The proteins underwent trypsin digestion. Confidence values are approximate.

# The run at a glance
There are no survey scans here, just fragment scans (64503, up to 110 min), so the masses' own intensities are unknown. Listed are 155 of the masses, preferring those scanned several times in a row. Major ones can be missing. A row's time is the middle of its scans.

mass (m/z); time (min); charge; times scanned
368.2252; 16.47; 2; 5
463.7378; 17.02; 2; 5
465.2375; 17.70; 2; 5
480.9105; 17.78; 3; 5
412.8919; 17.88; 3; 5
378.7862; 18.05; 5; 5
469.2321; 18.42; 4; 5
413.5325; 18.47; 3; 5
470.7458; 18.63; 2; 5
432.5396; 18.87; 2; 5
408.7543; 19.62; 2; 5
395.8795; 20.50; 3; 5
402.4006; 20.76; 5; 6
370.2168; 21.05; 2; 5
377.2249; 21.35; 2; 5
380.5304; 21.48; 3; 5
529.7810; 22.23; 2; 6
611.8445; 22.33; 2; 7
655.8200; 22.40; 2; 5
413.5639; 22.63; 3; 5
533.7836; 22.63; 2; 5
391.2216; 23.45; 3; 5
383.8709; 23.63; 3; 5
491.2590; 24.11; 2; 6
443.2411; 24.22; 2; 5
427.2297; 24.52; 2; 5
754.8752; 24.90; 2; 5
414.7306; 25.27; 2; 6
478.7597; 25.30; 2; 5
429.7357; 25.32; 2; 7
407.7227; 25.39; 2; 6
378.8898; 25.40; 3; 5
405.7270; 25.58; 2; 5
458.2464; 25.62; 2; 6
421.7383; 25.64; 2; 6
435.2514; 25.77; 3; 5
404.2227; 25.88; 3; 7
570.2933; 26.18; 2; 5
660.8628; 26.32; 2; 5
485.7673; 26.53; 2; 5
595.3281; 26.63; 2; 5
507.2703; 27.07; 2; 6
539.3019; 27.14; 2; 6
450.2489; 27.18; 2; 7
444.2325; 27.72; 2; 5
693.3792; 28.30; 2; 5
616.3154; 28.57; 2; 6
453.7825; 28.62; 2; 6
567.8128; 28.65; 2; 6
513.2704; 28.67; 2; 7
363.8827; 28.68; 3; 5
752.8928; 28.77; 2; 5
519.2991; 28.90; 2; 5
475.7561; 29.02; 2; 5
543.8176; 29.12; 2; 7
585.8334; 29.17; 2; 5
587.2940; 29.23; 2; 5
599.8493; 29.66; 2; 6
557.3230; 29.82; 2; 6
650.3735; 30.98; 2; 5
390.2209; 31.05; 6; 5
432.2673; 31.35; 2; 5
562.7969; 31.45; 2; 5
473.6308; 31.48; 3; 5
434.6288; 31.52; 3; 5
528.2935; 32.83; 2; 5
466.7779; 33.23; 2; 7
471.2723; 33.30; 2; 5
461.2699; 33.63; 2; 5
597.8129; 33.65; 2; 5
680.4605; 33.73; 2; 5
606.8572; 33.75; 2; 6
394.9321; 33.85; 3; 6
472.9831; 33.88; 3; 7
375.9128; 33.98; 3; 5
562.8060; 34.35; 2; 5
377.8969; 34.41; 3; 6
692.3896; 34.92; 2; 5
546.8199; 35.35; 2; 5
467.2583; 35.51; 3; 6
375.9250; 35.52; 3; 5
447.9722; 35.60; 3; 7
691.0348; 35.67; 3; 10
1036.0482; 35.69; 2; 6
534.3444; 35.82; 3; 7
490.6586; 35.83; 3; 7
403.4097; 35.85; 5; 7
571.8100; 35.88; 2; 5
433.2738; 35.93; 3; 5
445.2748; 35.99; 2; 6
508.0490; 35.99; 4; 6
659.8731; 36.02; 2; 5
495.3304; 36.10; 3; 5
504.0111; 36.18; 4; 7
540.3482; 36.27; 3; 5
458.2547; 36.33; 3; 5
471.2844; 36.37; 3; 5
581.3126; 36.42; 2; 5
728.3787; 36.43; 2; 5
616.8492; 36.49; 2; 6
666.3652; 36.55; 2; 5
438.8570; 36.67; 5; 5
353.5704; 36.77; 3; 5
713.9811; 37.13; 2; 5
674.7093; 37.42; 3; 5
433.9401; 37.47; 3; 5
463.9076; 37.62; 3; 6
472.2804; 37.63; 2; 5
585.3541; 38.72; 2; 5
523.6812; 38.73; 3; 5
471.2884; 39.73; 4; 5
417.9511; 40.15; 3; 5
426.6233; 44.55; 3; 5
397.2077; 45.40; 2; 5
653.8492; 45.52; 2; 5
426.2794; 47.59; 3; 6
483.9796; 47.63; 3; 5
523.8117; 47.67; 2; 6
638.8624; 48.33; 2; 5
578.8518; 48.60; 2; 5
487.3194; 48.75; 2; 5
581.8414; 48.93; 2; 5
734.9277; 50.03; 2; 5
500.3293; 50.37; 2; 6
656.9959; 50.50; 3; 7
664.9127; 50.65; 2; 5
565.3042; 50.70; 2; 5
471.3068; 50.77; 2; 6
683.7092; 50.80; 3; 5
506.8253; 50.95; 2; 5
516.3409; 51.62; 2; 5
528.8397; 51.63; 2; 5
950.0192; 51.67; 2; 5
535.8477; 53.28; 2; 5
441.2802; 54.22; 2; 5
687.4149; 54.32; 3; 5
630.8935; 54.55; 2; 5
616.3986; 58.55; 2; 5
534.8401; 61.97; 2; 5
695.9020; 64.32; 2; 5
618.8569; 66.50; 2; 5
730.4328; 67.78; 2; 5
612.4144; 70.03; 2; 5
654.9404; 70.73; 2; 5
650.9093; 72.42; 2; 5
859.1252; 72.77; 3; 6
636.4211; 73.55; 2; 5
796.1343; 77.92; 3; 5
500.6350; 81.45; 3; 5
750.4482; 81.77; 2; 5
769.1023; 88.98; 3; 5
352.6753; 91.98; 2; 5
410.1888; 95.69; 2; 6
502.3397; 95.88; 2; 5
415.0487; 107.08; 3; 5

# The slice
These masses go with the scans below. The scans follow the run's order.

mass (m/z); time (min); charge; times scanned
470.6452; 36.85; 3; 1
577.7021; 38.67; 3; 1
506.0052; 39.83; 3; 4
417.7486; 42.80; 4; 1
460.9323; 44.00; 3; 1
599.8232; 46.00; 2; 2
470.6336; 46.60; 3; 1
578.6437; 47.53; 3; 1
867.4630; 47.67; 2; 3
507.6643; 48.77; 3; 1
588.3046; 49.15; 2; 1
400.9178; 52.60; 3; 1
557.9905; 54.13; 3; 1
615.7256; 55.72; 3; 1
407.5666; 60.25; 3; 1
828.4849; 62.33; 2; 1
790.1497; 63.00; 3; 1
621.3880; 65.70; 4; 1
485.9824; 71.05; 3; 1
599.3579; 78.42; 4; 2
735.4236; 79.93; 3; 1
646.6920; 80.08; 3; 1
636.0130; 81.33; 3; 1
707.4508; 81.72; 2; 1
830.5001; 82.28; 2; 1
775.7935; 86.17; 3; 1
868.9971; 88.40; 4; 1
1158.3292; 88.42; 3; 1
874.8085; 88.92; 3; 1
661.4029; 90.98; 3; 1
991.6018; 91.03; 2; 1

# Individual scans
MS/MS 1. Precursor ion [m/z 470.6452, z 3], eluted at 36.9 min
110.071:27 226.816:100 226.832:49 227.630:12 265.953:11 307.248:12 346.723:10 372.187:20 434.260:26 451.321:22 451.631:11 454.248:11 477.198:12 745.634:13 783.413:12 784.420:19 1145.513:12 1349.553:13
Sequence: unassigned

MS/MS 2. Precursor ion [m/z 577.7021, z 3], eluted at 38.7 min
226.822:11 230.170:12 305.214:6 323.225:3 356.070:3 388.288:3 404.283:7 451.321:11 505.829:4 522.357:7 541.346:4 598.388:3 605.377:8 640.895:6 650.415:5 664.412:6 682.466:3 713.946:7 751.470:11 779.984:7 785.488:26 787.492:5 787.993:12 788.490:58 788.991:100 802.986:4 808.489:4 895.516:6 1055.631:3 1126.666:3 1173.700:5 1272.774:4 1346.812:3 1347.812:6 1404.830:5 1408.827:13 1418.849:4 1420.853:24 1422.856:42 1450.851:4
Sequence: (tmtpro)-VK(tmtpro)SSAQAK(tmtpro) (99%)
Labelled peaks: 451.321 y1 +K(tmtpro), 522.357 y2 +A, 650.415 y3 +Q, 808.489 y5 +SA, 895.516 y6 +S, 664.412 y7++ +K(tmtpro), 404.283 b1 +(tmtpro)-V, 505.829 b4++ +K(tmtpro)SS, 541.346 b5++ +A, 605.377 b6++ +Q, 640.895 b7++ +A, 305.214 tag ion

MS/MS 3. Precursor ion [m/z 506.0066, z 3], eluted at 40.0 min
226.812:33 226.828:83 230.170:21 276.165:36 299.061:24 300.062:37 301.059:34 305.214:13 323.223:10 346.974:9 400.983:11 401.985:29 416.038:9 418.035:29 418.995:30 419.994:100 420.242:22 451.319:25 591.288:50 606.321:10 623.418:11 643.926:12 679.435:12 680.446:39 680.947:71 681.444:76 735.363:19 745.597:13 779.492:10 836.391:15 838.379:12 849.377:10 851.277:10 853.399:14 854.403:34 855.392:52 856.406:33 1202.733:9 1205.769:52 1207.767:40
Sequence: not identified

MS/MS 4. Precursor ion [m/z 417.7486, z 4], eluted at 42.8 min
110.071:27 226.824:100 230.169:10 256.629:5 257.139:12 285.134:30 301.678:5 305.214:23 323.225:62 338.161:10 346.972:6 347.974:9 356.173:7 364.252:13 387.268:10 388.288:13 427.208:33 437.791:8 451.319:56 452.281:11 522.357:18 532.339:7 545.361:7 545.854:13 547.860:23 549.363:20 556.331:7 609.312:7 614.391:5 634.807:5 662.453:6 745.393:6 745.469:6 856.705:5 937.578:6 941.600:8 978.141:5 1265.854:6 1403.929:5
Sequence: no reliable match

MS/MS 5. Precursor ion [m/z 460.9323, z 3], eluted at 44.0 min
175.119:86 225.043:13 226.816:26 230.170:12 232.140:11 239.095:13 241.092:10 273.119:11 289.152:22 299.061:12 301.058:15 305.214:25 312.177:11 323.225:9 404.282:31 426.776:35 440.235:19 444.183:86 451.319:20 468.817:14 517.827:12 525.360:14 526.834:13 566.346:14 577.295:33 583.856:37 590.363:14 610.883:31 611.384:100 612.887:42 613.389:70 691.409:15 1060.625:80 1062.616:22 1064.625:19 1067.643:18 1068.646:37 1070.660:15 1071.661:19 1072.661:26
Sequence: (tmtpro)-VWTLHQHR (99%)
Labelled peaks: 175.119 y1 +R, 312.177 y2 +H, 440.235 y3 +Q, 577.295 y4 +H, 289.152 y4++, 404.282 b1 +(tmtpro)-V, 590.363 b2 +W, 691.409 b3 +T, 305.214 tag ion

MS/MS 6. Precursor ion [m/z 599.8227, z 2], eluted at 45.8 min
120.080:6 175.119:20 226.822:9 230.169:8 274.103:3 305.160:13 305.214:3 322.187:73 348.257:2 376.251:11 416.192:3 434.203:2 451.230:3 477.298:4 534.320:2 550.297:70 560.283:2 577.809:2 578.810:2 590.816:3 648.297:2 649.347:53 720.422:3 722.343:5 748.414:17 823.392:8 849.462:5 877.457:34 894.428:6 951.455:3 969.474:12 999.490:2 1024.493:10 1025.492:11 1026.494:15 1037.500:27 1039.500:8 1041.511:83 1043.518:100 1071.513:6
Sequence: (tmtpro)-ATGDVEFR (99%)
Labelled peaks: 175.119 y1 +R, 322.187 y2 +F, 451.230 y3 +E, 550.297 y4 +V, 722.343 y6 +GD, 823.392 y7 +T, 376.251 b1 +(tmtpro)-A, 477.298 b2 +T, 534.320 b3 +G, 649.347 b4 +D, 748.414 b5 +V, 877.457 b6 +E, 305.160 y2-NH3, 434.203 y3-NH3, 648.297 y5-NH3, 348.257 a1, 720.422 a5, 849.462 a6, 590.816 p-H2O++, 274.103 internal-TGD, 120.080 imm. F, 305.214 tag ion

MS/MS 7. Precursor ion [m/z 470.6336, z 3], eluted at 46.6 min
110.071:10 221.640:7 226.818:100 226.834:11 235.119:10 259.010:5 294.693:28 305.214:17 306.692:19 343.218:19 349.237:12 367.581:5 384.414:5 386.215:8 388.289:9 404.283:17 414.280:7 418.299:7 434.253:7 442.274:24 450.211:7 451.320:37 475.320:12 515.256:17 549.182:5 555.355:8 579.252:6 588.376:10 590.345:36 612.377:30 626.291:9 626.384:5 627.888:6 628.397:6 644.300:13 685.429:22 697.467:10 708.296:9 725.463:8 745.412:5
Sequence: (tmtpro)-HLGIPHK(tmtpro) (99%)
Labelled peaks: 451.320 y1 +K(tmtpro), 588.376 y2 +H, 294.693 y2++, 685.429 y3 +P, 343.218 y3++, 442.274 b1 +(tmtpro)-H, 221.640 b1++, 555.355 b2 +L, 612.377 b3 +G, 306.692 b3++, 725.463 b4 +I, 414.280 a1, 697.467 a4, 110.071 imm. H, 305.214 tag ion

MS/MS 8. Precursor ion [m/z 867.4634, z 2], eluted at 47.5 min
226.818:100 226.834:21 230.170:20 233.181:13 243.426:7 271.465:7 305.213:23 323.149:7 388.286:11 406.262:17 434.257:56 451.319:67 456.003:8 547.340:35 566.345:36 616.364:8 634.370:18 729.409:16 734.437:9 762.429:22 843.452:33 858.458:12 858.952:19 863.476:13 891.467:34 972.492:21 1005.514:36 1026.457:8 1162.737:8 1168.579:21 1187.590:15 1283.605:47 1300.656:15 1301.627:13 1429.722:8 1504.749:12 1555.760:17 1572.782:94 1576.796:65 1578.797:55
Sequence: (tmtpro)-ELSQENYDK(tmtpro) (99%)
Labelled peaks: 451.319 y1 +K(tmtpro), 566.345 y2 +D, 729.409 y3 +Y, 843.452 y4 +N, 972.492 y5 +E, 1187.590 y7 +SQ, 1300.656 y8 +L, 434.257 b1 +(tmtpro)-E, 547.340 b2 +L, 634.370 b3 +S, 762.429 b4 +Q, 891.467 b5 +E, 1005.514 b6 +N, 1168.579 b7 +Y, 1283.605 b8 +D, 616.364 b3-H2O, 406.262 a1, 734.437 a4, 863.476 a5, 858.458 p-H2O++, 858.952 p-NH3++, 305.213 tag ion

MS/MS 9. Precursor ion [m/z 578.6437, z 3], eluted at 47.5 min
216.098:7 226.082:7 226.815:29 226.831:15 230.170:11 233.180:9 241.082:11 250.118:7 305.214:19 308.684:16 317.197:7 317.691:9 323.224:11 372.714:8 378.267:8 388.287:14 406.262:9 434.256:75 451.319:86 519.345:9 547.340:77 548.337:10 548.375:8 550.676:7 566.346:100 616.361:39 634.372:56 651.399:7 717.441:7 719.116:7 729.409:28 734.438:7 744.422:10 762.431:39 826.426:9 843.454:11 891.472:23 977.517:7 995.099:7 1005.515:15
Same neutral mass as scan 8, in a different charge state and at about the same time. The peaks in common include that scan's b3, b4, b5, b6, y1, y2, y3 and y4.
Sequence: (tmtpro)-ELSQENYDK(tmtpro) (99%)
Labelled peaks: 451.319 y1 +K(tmtpro), 566.346 y2 +D, 729.409 y3 +Y, 843.454 y4 +N, 434.256 b1 +(tmtpro)-E, 547.340 b2 +L, 634.372 b3 +S, 762.431 b4 +Q, 891.472 b5 +E, 1005.515 b6 +N, 548.337 y2-H2O, 826.426 y4-NH3, 616.361 b3-H2O, 744.422 b4-H2O, 406.262 a1, 519.345 a2, 734.438 a4, 977.517 a6, 216.098 internal-SQ, 305.214 tag ion

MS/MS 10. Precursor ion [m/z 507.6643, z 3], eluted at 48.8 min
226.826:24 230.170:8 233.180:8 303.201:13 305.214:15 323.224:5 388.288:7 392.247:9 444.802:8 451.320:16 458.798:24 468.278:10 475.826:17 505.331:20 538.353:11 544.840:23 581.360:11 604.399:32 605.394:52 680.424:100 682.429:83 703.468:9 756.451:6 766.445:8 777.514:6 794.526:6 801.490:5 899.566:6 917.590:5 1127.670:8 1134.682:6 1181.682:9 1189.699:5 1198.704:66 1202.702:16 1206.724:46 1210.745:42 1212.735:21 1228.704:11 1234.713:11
Sequence: (tmtpro)-SLVVGRPGK(tmtpro) (99%)
Labelled peaks: 451.320 y1 +K(tmtpro), 605.394 y3 +PG, 303.201 y3++, 917.590 y6 +VGR, 392.247 b1 +(tmtpro)-S, 505.331 b2 +L, 604.399 b3 +V, 703.468 b4 +V, 458.798 b6++ +GR, 801.490 y5-NH3, 899.566 b6-NH3, 305.214 tag ion

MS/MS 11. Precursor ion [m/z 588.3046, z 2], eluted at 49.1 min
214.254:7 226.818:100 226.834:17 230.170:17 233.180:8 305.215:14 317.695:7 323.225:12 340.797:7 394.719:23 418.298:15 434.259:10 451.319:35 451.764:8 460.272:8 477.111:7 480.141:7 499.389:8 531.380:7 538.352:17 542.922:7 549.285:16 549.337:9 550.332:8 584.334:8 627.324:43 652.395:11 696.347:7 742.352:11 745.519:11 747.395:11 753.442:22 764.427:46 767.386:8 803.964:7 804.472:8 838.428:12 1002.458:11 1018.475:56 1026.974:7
Sequence: (tmtpro)-EDFAAYR (98%)
Labelled peaks: 627.324 y5, 742.352 y6 +D, 434.259 b1 +(tmtpro)-E, 549.285 b2 +D, 696.347 b3 +F, 767.386 b4 +A, 838.428 b5 +A, 305.215 tag ion

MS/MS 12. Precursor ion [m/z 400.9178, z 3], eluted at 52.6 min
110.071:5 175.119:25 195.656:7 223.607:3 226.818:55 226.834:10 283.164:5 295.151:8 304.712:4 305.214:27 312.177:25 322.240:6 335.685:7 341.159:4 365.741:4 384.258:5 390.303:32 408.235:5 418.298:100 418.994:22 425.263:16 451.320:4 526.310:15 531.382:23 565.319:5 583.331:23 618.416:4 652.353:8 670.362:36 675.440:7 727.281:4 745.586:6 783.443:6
Sequence: (tmtpro)-ILSGTLHR (99%)
Labelled peaks: 175.119 y1 +R, 312.177 y2 +H, 425.263 y3 +L, 526.310 y4 +T, 583.331 y5 +G, 670.362 y6 +S, 335.685 y6++, 783.443 y7 +L, 418.298 b1 +(tmtpro)-I, 531.382 b2 +L, 618.416 b3 +S, 675.440 b4 +G, 295.151 y2-NH3, 408.235 y3-NH3, 565.319 y5-H2O, 283.164 y5-H2O++, 652.353 y6-H2O, 390.303 a1, 110.071 imm. H, 305.214 tag ion

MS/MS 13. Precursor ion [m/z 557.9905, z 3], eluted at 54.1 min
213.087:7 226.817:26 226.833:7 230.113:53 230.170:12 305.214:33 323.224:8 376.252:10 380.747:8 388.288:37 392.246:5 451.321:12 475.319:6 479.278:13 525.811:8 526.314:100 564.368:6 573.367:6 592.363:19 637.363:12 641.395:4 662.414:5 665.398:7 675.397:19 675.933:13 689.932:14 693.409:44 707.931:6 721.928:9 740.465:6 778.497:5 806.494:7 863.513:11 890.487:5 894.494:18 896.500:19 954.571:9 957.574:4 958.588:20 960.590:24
Sequence: (tmtpro)-SSLTIGM(ox)K(tmtpro)PN (99%)
Labelled peaks: 230.113 y2 +PN, 662.414 y3 +K(tmtpro), 392.246 b1 +(tmtpro)-S, 479.278 b2 +S, 592.363 b3 +L, 693.409 b4 +T, 806.494 b5 +I, 863.513 b6 +G, 721.928 b8++ +M(ox)K(tmtpro), 213.087 y2-NH3, 675.397 b4-H2O, 564.368 a3, 778.497 a5, 637.363 internal-GM(ox)K(tmtpro), 305.214 tag ion

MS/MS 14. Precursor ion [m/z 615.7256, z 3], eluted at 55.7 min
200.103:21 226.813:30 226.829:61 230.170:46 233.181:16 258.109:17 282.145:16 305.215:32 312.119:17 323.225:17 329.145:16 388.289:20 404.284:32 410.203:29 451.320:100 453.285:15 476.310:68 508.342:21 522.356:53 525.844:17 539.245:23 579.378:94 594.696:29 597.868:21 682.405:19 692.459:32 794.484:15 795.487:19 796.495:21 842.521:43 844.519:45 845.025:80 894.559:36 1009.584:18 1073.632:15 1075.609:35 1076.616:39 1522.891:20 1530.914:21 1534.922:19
Sequence: (tmtpro)-VK(tmtpro)N(deam)VLSSGK(tmtpro) (99%)
Labelled peaks: 451.320 y1 +K(tmtpro), 508.342 y2 +G, 682.405 y4 +SS, 795.487 y5 +L, 894.559 y6 +V, 1009.584 y7 +N(deam), 404.284 b1 +(tmtpro)-V, 476.310 b3++ +K(tmtpro)N(deam), 525.844 b4++ +V, 305.215 tag ion

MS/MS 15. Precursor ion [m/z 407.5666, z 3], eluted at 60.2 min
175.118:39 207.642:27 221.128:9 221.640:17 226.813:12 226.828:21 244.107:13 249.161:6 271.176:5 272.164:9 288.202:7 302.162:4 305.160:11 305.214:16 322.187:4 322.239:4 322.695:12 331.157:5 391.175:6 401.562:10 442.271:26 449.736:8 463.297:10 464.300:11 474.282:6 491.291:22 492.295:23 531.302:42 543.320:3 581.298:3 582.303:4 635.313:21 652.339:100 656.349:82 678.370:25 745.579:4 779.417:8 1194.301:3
Sequence: (tmtpro)-HTFGWLR (99%)
Labelled peaks: 175.118 y1 +R, 288.202 y2 +L, 474.282 y3 +W, 531.302 y4 +G, 678.370 y5 +F, 779.417 y6 +T, 442.271 b1 +(tmtpro)-H, 221.640 b1++, 543.320 b2 +T, 272.164 b2++, 271.176 y2-NH3, 401.562 p-H2O+++, 391.175 internal-FGW, 305.214 tag ion

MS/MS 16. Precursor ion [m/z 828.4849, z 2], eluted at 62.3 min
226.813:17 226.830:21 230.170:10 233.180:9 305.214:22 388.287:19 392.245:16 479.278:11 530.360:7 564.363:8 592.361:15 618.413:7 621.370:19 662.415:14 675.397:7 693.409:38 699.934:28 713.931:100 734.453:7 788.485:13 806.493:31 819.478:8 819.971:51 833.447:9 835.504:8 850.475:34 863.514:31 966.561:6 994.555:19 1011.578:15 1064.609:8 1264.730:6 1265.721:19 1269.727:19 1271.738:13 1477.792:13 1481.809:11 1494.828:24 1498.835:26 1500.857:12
Against scan 13, this peptide measures about 15.99 Da lighter. The peaks in common include that scan's b1, b2, b3, b4, b5, b6 and y3. Moved by the same mass, divided by the ion's charge: that scan's b8++ to 713.931.
Sequence: (tmtpro)-SSLTIGMK(tmtpro)PN (99%)
Labelled peaks: 662.415 y3 +K(tmtpro)PN, 850.475 y5 +GM, 1064.609 y7 +TI, 1264.730 y9 +SL, 392.245 b1 +(tmtpro)-S, 479.278 b2 +S, 592.361 b3 +L, 693.409 b4 +T, 806.493 b5 +I, 863.514 b6 +G, 994.555 b7 +M, 713.931 b8++ +K(tmtpro), 833.447 y5-NH3, 675.397 b4-H2O, 788.485 b5-H2O, 564.363 a3, 966.561 a7, 819.478 p-H2O++, 819.971 p-NH3++, 530.360 internal-K(tmtpro)P, 621.370 internal-GMK(tmtpro), 734.453 internal-IGMK(tmtpro), 305.214 tag ion

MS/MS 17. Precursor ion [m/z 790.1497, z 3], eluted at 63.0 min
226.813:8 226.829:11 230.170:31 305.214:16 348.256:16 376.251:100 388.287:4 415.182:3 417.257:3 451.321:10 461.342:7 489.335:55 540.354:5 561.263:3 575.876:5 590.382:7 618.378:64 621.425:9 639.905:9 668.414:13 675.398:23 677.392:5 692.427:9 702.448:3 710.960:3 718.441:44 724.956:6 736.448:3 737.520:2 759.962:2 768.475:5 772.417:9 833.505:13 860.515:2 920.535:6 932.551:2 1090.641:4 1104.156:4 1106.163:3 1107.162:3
Sequence: (tmtpro)-K(tmtpro)QLTAQGLSPDGLK(tmtpro) (99%)
Labelled peaks: 451.321 y1 +K(tmtpro), 621.425 y3 +GL, 736.448 y4 +D, 833.505 y5 +P, 417.257 y5++, 920.535 y6 +S, 1090.641 y8 +GL, 737.520 b1 +(tmtpro)-K(tmtpro), 540.354 b4++ +QLT, 575.876 b5++ +A, 639.905 b6++ +Q, 668.414 b7++ +G, 724.956 b8++ +L, 768.475 b9++ +S, 718.441 y4-H2O, 759.962 b9-NH3++, 305.214 tag ion

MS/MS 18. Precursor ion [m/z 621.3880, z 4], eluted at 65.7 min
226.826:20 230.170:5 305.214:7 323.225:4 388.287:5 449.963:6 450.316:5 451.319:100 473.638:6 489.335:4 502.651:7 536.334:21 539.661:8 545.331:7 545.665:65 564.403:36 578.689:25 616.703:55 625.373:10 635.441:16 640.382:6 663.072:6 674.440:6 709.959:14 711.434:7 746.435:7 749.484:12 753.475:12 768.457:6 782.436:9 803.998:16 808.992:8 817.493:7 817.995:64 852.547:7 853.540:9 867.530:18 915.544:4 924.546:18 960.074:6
Sequence: (tmtpro)-RK(tmtpro)VNQLASEVNALK(tmtpro) (99%)
Labelled peaks: 451.319 y1 +K(tmtpro), 564.403 y2 +L, 635.441 y3 +A, 749.484 y4 +N, 674.440 b6++, 449.963 b6+++, 709.959 b7++ +A, 473.638 b7+++, 753.475 b8++ +S, 502.651 b8+++, 817.995 b9++ +E, 545.665 b9+++, 867.530 b10++ +V, 578.689 b10+++, 924.546 b11++ +N, 616.703 b11+++, 960.074 b12++ +A, 640.382 b12+++, 808.992 b9-H2O++, 915.544 b11-H2O++, 305.214 tag ion

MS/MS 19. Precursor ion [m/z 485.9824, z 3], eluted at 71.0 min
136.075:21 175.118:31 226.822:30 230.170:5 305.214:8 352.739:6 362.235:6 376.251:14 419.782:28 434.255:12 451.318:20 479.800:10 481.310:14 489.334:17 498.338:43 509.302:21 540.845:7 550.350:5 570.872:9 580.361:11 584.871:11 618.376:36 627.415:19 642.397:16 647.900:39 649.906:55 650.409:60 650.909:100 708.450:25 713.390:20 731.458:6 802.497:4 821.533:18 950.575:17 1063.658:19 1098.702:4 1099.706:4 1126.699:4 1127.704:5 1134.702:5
Sequence: (tmtpro)-ALELARPLLR (99%)
Labelled peaks: 175.118 y1 +R, 498.338 y4 +PLL, 419.782 y7++ +LAR, 540.845 y9++ +LE, 376.251 b1 +(tmtpro)-A, 489.334 b2 +L, 618.376 b3 +E, 731.458 b4 +L, 802.497 b5 +A, 479.800 b6++ +R, 584.871 b8++ +PL, 481.310 y4-NH3, 708.450 y6-NH3, 821.533 y7-NH3, 950.575 y8-NH3, 1063.658 y9-NH3, 305.214 tag ion

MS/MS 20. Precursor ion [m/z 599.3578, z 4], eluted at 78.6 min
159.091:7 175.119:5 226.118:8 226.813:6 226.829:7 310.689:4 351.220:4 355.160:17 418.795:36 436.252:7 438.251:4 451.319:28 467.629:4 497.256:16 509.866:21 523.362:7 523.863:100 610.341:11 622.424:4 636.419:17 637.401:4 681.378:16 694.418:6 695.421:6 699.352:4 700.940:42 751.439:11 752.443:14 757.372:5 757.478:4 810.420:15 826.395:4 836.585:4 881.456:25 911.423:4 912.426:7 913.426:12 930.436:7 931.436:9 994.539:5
Sequence: (tmtpro)-K(tmtpro)VPLPQEIAEAIGQHR (99%)
Labelled peaks: 175.119 y1 +R, 497.256 y4 +GQH, 610.341 y5 +I, 681.378 y6 +A, 810.420 y7 +E, 881.456 y8 +A, 994.539 y9 +I, 836.585 b2 +(tmtpro)-K(tmtpro)V, 418.795 b2++, 523.863 b4++ +PL, 636.419 b6++ +PQ, 700.940 b7++ +E, 757.478 b8++ +I, 226.118 internal-PQ, 355.160 internal-PQE, 436.252 internal-PLPQ

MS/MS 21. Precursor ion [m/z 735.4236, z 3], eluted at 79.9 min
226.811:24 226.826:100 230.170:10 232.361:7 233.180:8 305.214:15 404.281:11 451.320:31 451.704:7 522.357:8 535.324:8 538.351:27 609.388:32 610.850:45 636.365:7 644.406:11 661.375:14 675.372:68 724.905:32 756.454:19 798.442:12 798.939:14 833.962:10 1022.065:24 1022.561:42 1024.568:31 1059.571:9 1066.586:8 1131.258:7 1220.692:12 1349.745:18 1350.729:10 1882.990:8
Sequence: (tmtpro)-SRIPVTFDEVFASK(tmtpro) (90%)
Labelled peaks: 451.320 y1 +K(tmtpro), 538.351 y2 +S, 609.388 y3 +A, 756.454 y4 +F, 1220.692 b8, 610.850 b8++, 1349.745 b9 +E, 675.372 b9++, 724.905 b10++ +V, 798.442 b11++ +F, 833.962 b12++ +A, 644.406 b3-NH3, 305.214 tag ion, 798.939 b11++ iso1

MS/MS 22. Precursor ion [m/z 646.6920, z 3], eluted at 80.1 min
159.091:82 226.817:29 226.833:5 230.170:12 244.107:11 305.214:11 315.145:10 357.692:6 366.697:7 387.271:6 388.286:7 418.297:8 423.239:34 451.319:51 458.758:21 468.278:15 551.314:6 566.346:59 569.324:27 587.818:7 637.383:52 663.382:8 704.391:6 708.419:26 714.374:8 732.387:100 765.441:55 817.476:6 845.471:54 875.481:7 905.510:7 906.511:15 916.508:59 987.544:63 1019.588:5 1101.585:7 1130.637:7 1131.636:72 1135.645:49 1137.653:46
Sequence: (tmtpro)-YTYLAAWGAADK(tmtpro) (99%)
Labelled peaks: 451.319 y1 +K(tmtpro), 566.346 y2 +D, 637.383 y3 +A, 708.419 y4 +A, 765.441 y5 +G, 468.278 b1 +(tmtpro)-Y, 569.324 b2 +T, 732.387 b3 +Y, 845.471 b4 +L, 916.508 b5 +A, 987.544 b6 +A, 551.314 b2-H2O, 714.374 b3-H2O, 704.391 a3, 817.476 a4, 244.107 internal-WG, 315.145 internal-AWG, 159.091 imm. W, 305.214 tag ion

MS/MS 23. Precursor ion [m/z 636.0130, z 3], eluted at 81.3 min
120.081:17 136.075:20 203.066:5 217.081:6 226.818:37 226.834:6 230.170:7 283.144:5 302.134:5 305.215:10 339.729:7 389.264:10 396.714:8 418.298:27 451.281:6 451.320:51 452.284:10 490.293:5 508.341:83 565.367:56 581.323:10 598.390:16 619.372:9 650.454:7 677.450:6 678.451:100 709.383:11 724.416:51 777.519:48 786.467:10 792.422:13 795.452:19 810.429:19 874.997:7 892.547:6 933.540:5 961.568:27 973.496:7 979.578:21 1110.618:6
Sequence: (tmtpro)-FEQTYFSTFK(tmtpro) (99%)
Labelled peaks: 451.320 y1 +K(tmtpro), 598.390 y2 +F, 786.467 y4 +ST, 933.540 y5 +F, 452.284 b1 +(tmtpro)-F, 581.323 b2 +E, 709.383 b3 +Q, 810.429 b4 +T, 973.496 b5 +Y, 792.422 b4-H2O, 120.081 imm. F, 136.075 imm. Y, 305.215 tag ion
Another precursor seems to contribute: (tmtpro)-LFIVDSMASEGK(tmtpro) [z=3] - 508.341 y2, 565.367 b2, 678.451 b3, 724.416 y4, 777.519 b4, 795.452 y5, 892.547 b5, 979.578 b6, 1110.618 b7

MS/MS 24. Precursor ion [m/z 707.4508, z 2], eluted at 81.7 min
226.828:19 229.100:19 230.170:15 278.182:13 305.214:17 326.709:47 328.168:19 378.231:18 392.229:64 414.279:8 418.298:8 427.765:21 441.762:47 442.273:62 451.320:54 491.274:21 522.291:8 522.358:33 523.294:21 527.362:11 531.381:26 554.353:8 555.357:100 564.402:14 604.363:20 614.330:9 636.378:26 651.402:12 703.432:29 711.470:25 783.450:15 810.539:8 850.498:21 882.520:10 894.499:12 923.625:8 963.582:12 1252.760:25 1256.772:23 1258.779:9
Sequence: (tmtpro)-ADLVFLK(tmtpro) (99%)
Labelled peaks: 451.320 y1 +K(tmtpro), 564.402 y2 +L, 711.470 y3 +F, 810.539 y4 +V, 923.625 y5 +L, 491.274 b2 +(tmtpro)-AD, 604.363 b3 +L, 703.432 b4 +V, 850.498 b5 +F, 963.582 b6 +L, 305.214 tag ion

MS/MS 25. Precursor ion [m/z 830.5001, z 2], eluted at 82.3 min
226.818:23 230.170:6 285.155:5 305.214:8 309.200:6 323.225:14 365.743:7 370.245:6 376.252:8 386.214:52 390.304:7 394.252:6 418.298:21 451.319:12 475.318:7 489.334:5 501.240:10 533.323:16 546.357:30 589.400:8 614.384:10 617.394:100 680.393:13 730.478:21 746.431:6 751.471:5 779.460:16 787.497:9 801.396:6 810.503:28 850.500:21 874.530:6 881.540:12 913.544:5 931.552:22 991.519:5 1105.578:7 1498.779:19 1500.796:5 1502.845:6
Sequence: (tmtpro)-LDFVAPVYK(tmtpro) (99%)
Labelled peaks: 451.319 y1 +K(tmtpro), 614.384 y2 +Y, 810.503 y4 +PV, 881.540 y5 +A, 418.298 b1 +(tmtpro)-L, 533.323 b2 +D, 680.393 b3 +F, 779.460 b4 +V, 850.500 b5 +A, 390.304 a1, 751.471 a4, 305.214 tag ion

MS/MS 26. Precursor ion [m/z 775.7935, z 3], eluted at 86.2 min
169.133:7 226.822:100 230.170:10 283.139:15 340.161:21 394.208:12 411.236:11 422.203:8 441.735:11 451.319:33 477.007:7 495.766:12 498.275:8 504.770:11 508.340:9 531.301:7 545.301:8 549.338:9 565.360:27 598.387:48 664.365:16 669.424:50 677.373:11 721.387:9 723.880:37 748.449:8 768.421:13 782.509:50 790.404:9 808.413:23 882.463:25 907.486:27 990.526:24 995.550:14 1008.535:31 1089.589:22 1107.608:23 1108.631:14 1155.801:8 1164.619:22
Sequence: (tmtpro)-YATQNIIPVTLELGGK(tmtpro) (90%)
Labelled peaks: 451.319 y1 +K(tmtpro), 508.340 y2 +G, 565.360 y3 +G, 768.421 b4, 882.463 b5 +N, 995.550 b6 +I, 1108.631 b7 +I

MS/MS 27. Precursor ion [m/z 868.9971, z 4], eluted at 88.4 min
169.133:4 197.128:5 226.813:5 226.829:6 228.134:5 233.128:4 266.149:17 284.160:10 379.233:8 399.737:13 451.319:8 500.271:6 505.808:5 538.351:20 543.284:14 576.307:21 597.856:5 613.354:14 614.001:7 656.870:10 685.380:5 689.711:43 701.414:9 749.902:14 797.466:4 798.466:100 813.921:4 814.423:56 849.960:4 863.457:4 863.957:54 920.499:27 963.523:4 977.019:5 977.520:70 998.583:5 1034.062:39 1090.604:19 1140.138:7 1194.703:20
Sequence: (tmtpro)-TGK(tmtpro)DSQSGEEVLNLLVPVSIPYSK(tmtpro) (99%)
Labelled peaks: 451.319 y1 +K(tmtpro), 538.351 y2 +S, 701.414 y3 +Y, 798.466 y4 +P, 399.737 y4++, 998.583 y6 +SI, 1194.703 y8 +PV, 597.856 y8++, 505.808 b4++, 613.354 b6++ +SQ, 656.870 b7++ +S, 685.380 b8++ +G, 749.902 b9++ +E, 814.423 b10++ +E, 863.957 b11++ +V, 920.499 b12++ +L, 977.520 b13++ +N, 1034.062 b14++ +L, 1090.604 b15++ +L, 1140.138 b16++ +V, 169.133 internal-VP-CO, 197.128 internal-VP, 228.134 internal-LN, 266.149 internal-PVS-H2O, 284.160 internal-PVS

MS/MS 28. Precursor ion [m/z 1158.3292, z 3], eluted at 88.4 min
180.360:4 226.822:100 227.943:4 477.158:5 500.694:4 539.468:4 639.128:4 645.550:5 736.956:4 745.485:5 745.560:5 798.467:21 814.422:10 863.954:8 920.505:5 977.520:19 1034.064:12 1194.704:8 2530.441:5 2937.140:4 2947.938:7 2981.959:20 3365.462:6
The same neutral mass as scan 27, in a different charge state and at about the same time. The peaks in common include scan 27's b10++, b11++, b12++, b13++, b14++, y4 and y8.
Sequence: (tmtpro)-TGK(tmtpro)DSQSGEEVLNLLVPVSIPYSK(tmtpro) (90%)
Labelled peaks: 798.467 y4, 1194.704 y8, 814.422 b10++, 863.954 b11++ +V, 920.505 b12++ +L, 977.520 b13++ +N, 1034.064 b14++ +L

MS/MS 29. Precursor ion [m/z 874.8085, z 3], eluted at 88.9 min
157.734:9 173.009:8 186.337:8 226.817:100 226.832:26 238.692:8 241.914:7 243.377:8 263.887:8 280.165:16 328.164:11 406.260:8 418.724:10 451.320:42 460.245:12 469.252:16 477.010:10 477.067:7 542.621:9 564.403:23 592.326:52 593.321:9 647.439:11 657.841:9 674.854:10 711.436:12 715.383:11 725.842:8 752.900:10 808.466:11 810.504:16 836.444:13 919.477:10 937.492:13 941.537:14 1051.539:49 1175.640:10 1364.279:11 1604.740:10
Sequence: (tmtpro)-TGEPFTNPVTVGIMYM(ox)LK(tmtpro) (95%)
Labelled peaks: 451.320 y1 +K(tmtpro), 564.403 y2 +L, 711.436 y3 +M(ox), 1175.640 y7, 406.260 b1 +(tmtpro)-T, 592.326 b3 +GE, 836.444 b5 +PF, 937.492 b6 +T, 1051.539 b7 +N, 647.439 y3-CH4SO, 810.504 y4-CH4SO, 941.537 y5-CH4SO, 919.477 b6-H2O

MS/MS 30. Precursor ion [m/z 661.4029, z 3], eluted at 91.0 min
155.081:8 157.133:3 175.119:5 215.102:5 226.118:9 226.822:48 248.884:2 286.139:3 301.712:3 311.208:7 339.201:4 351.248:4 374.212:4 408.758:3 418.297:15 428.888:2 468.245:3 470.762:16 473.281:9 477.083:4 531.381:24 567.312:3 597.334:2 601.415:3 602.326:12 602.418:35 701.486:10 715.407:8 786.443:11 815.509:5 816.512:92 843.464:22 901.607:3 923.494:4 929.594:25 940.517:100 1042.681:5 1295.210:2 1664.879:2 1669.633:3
Sequence: (tmtpro)-LIAVDLLPGAIEVAQR (99%)
Labelled peaks: 175.119 y1 +R, 374.212 y3 +AQ, 473.281 y4 +V, 602.326 y5 +E, 715.407 y6 +I, 786.443 y7 +A, 843.464 y8 +G, 940.517 y9 +P, 470.762 y9++, 418.297 b1 +(tmtpro)-L, 531.381 b2 +I, 602.418 b3 +A, 701.486 b4 +V, 816.512 b5 +D, 929.594 b6 +L, 1042.681 b7 +L, 923.494 y9-NH3, 901.607 a6, 155.081 internal-PG, 215.102 internal-VD, 226.118 internal-PGA, 286.139 internal-AVD, 339.201 internal-LPGA, 468.245 internal-PGAIE, 567.312 internal-PGAIEV

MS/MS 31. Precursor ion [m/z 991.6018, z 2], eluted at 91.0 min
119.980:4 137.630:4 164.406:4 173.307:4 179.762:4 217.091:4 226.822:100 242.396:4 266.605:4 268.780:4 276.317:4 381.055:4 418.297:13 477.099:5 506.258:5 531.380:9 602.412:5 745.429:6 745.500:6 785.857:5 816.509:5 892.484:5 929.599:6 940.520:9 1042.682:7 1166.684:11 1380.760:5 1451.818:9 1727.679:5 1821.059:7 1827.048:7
The same neutral mass as scan 30, at another charge and at about the same time. Recurring here: scan 30's b1, b2, b3, b5, b6, b7 and y9.
Sequence: (tmtpro)-LIAVDLLPGAIEVAQR (90%)
Labelled peaks: 940.520 y9, 1166.684 y11 +LL, 1380.760 y13 +VD, 1451.818 y14 +A, 418.297 b1 +(tmtpro)-L, 531.380 b2 +I, 602.412 b3 +A, 816.509 b5 +VD, 929.599 b6 +L, 1042.682 b7 +L

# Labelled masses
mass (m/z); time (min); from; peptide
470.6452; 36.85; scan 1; unassigned
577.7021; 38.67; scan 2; (tmtpro)-VK(tmtpro)SSAQAK(tmtpro)
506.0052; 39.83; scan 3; unassigned
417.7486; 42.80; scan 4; unassigned
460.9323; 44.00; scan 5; (tmtpro)-VWTLHQHR
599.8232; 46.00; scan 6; (tmtpro)-ATGDVEFR
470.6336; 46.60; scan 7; (tmtpro)-HLGIPHK(tmtpro)
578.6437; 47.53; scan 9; (tmtpro)-ELSQENYDK(tmtpro)
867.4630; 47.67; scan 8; (tmtpro)-ELSQENYDK(tmtpro)
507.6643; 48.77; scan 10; (tmtpro)-SLVVGRPGK(tmtpro)
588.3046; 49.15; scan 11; (tmtpro)-EDFAAYR
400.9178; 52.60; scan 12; (tmtpro)-ILSGTLHR
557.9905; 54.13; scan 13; (tmtpro)-SSLTIGM(ox)K(tmtpro)PN
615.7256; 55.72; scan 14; (tmtpro)-VK(tmtpro)N(deam)VLSSGK(tmtpro)
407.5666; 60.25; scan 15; (tmtpro)-HTFGWLR
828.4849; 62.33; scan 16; (tmtpro)-SSLTIGMK(tmtpro)PN
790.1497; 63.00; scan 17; (tmtpro)-K(tmtpro)QLTAQGLSPDGLK(tmtpro)
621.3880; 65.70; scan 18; (tmtpro)-RK(tmtpro)VNQLASEVNALK(tmtpro)
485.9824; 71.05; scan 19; (tmtpro)-ALELARPLLR
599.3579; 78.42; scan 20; (tmtpro)-K(tmtpro)VPLPQEIAEAIGQHR
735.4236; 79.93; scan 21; (tmtpro)-SRIPVTFDEVFASK(tmtpro)
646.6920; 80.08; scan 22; (tmtpro)-YTYLAAWGAADK(tmtpro)
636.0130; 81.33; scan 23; (tmtpro)-FEQTYFSTFK(tmtpro)
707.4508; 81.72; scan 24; (tmtpro)-ADLVFLK(tmtpro)
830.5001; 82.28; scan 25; (tmtpro)-LDFVAPVYK(tmtpro)
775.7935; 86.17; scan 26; (tmtpro)-YATQNIIPVTLELGGK(tmtpro)
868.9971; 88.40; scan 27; (tmtpro)-TGK(tmtpro)DSQSGEEVLNLLVPVSIPYSK(tmtpro)
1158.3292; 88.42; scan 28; (tmtpro)-TGK(tmtpro)DSQSGEEVLNLLVPVSIPYSK(tmtpro)
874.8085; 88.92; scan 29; (tmtpro)-TGEPFTNPVTVGIMYM(ox)LK(tmtpro)
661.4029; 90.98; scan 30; (tmtpro)-LIAVDLLPGAIEVAQR
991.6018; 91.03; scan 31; (tmtpro)-LIAVDLLPGAIEVAQR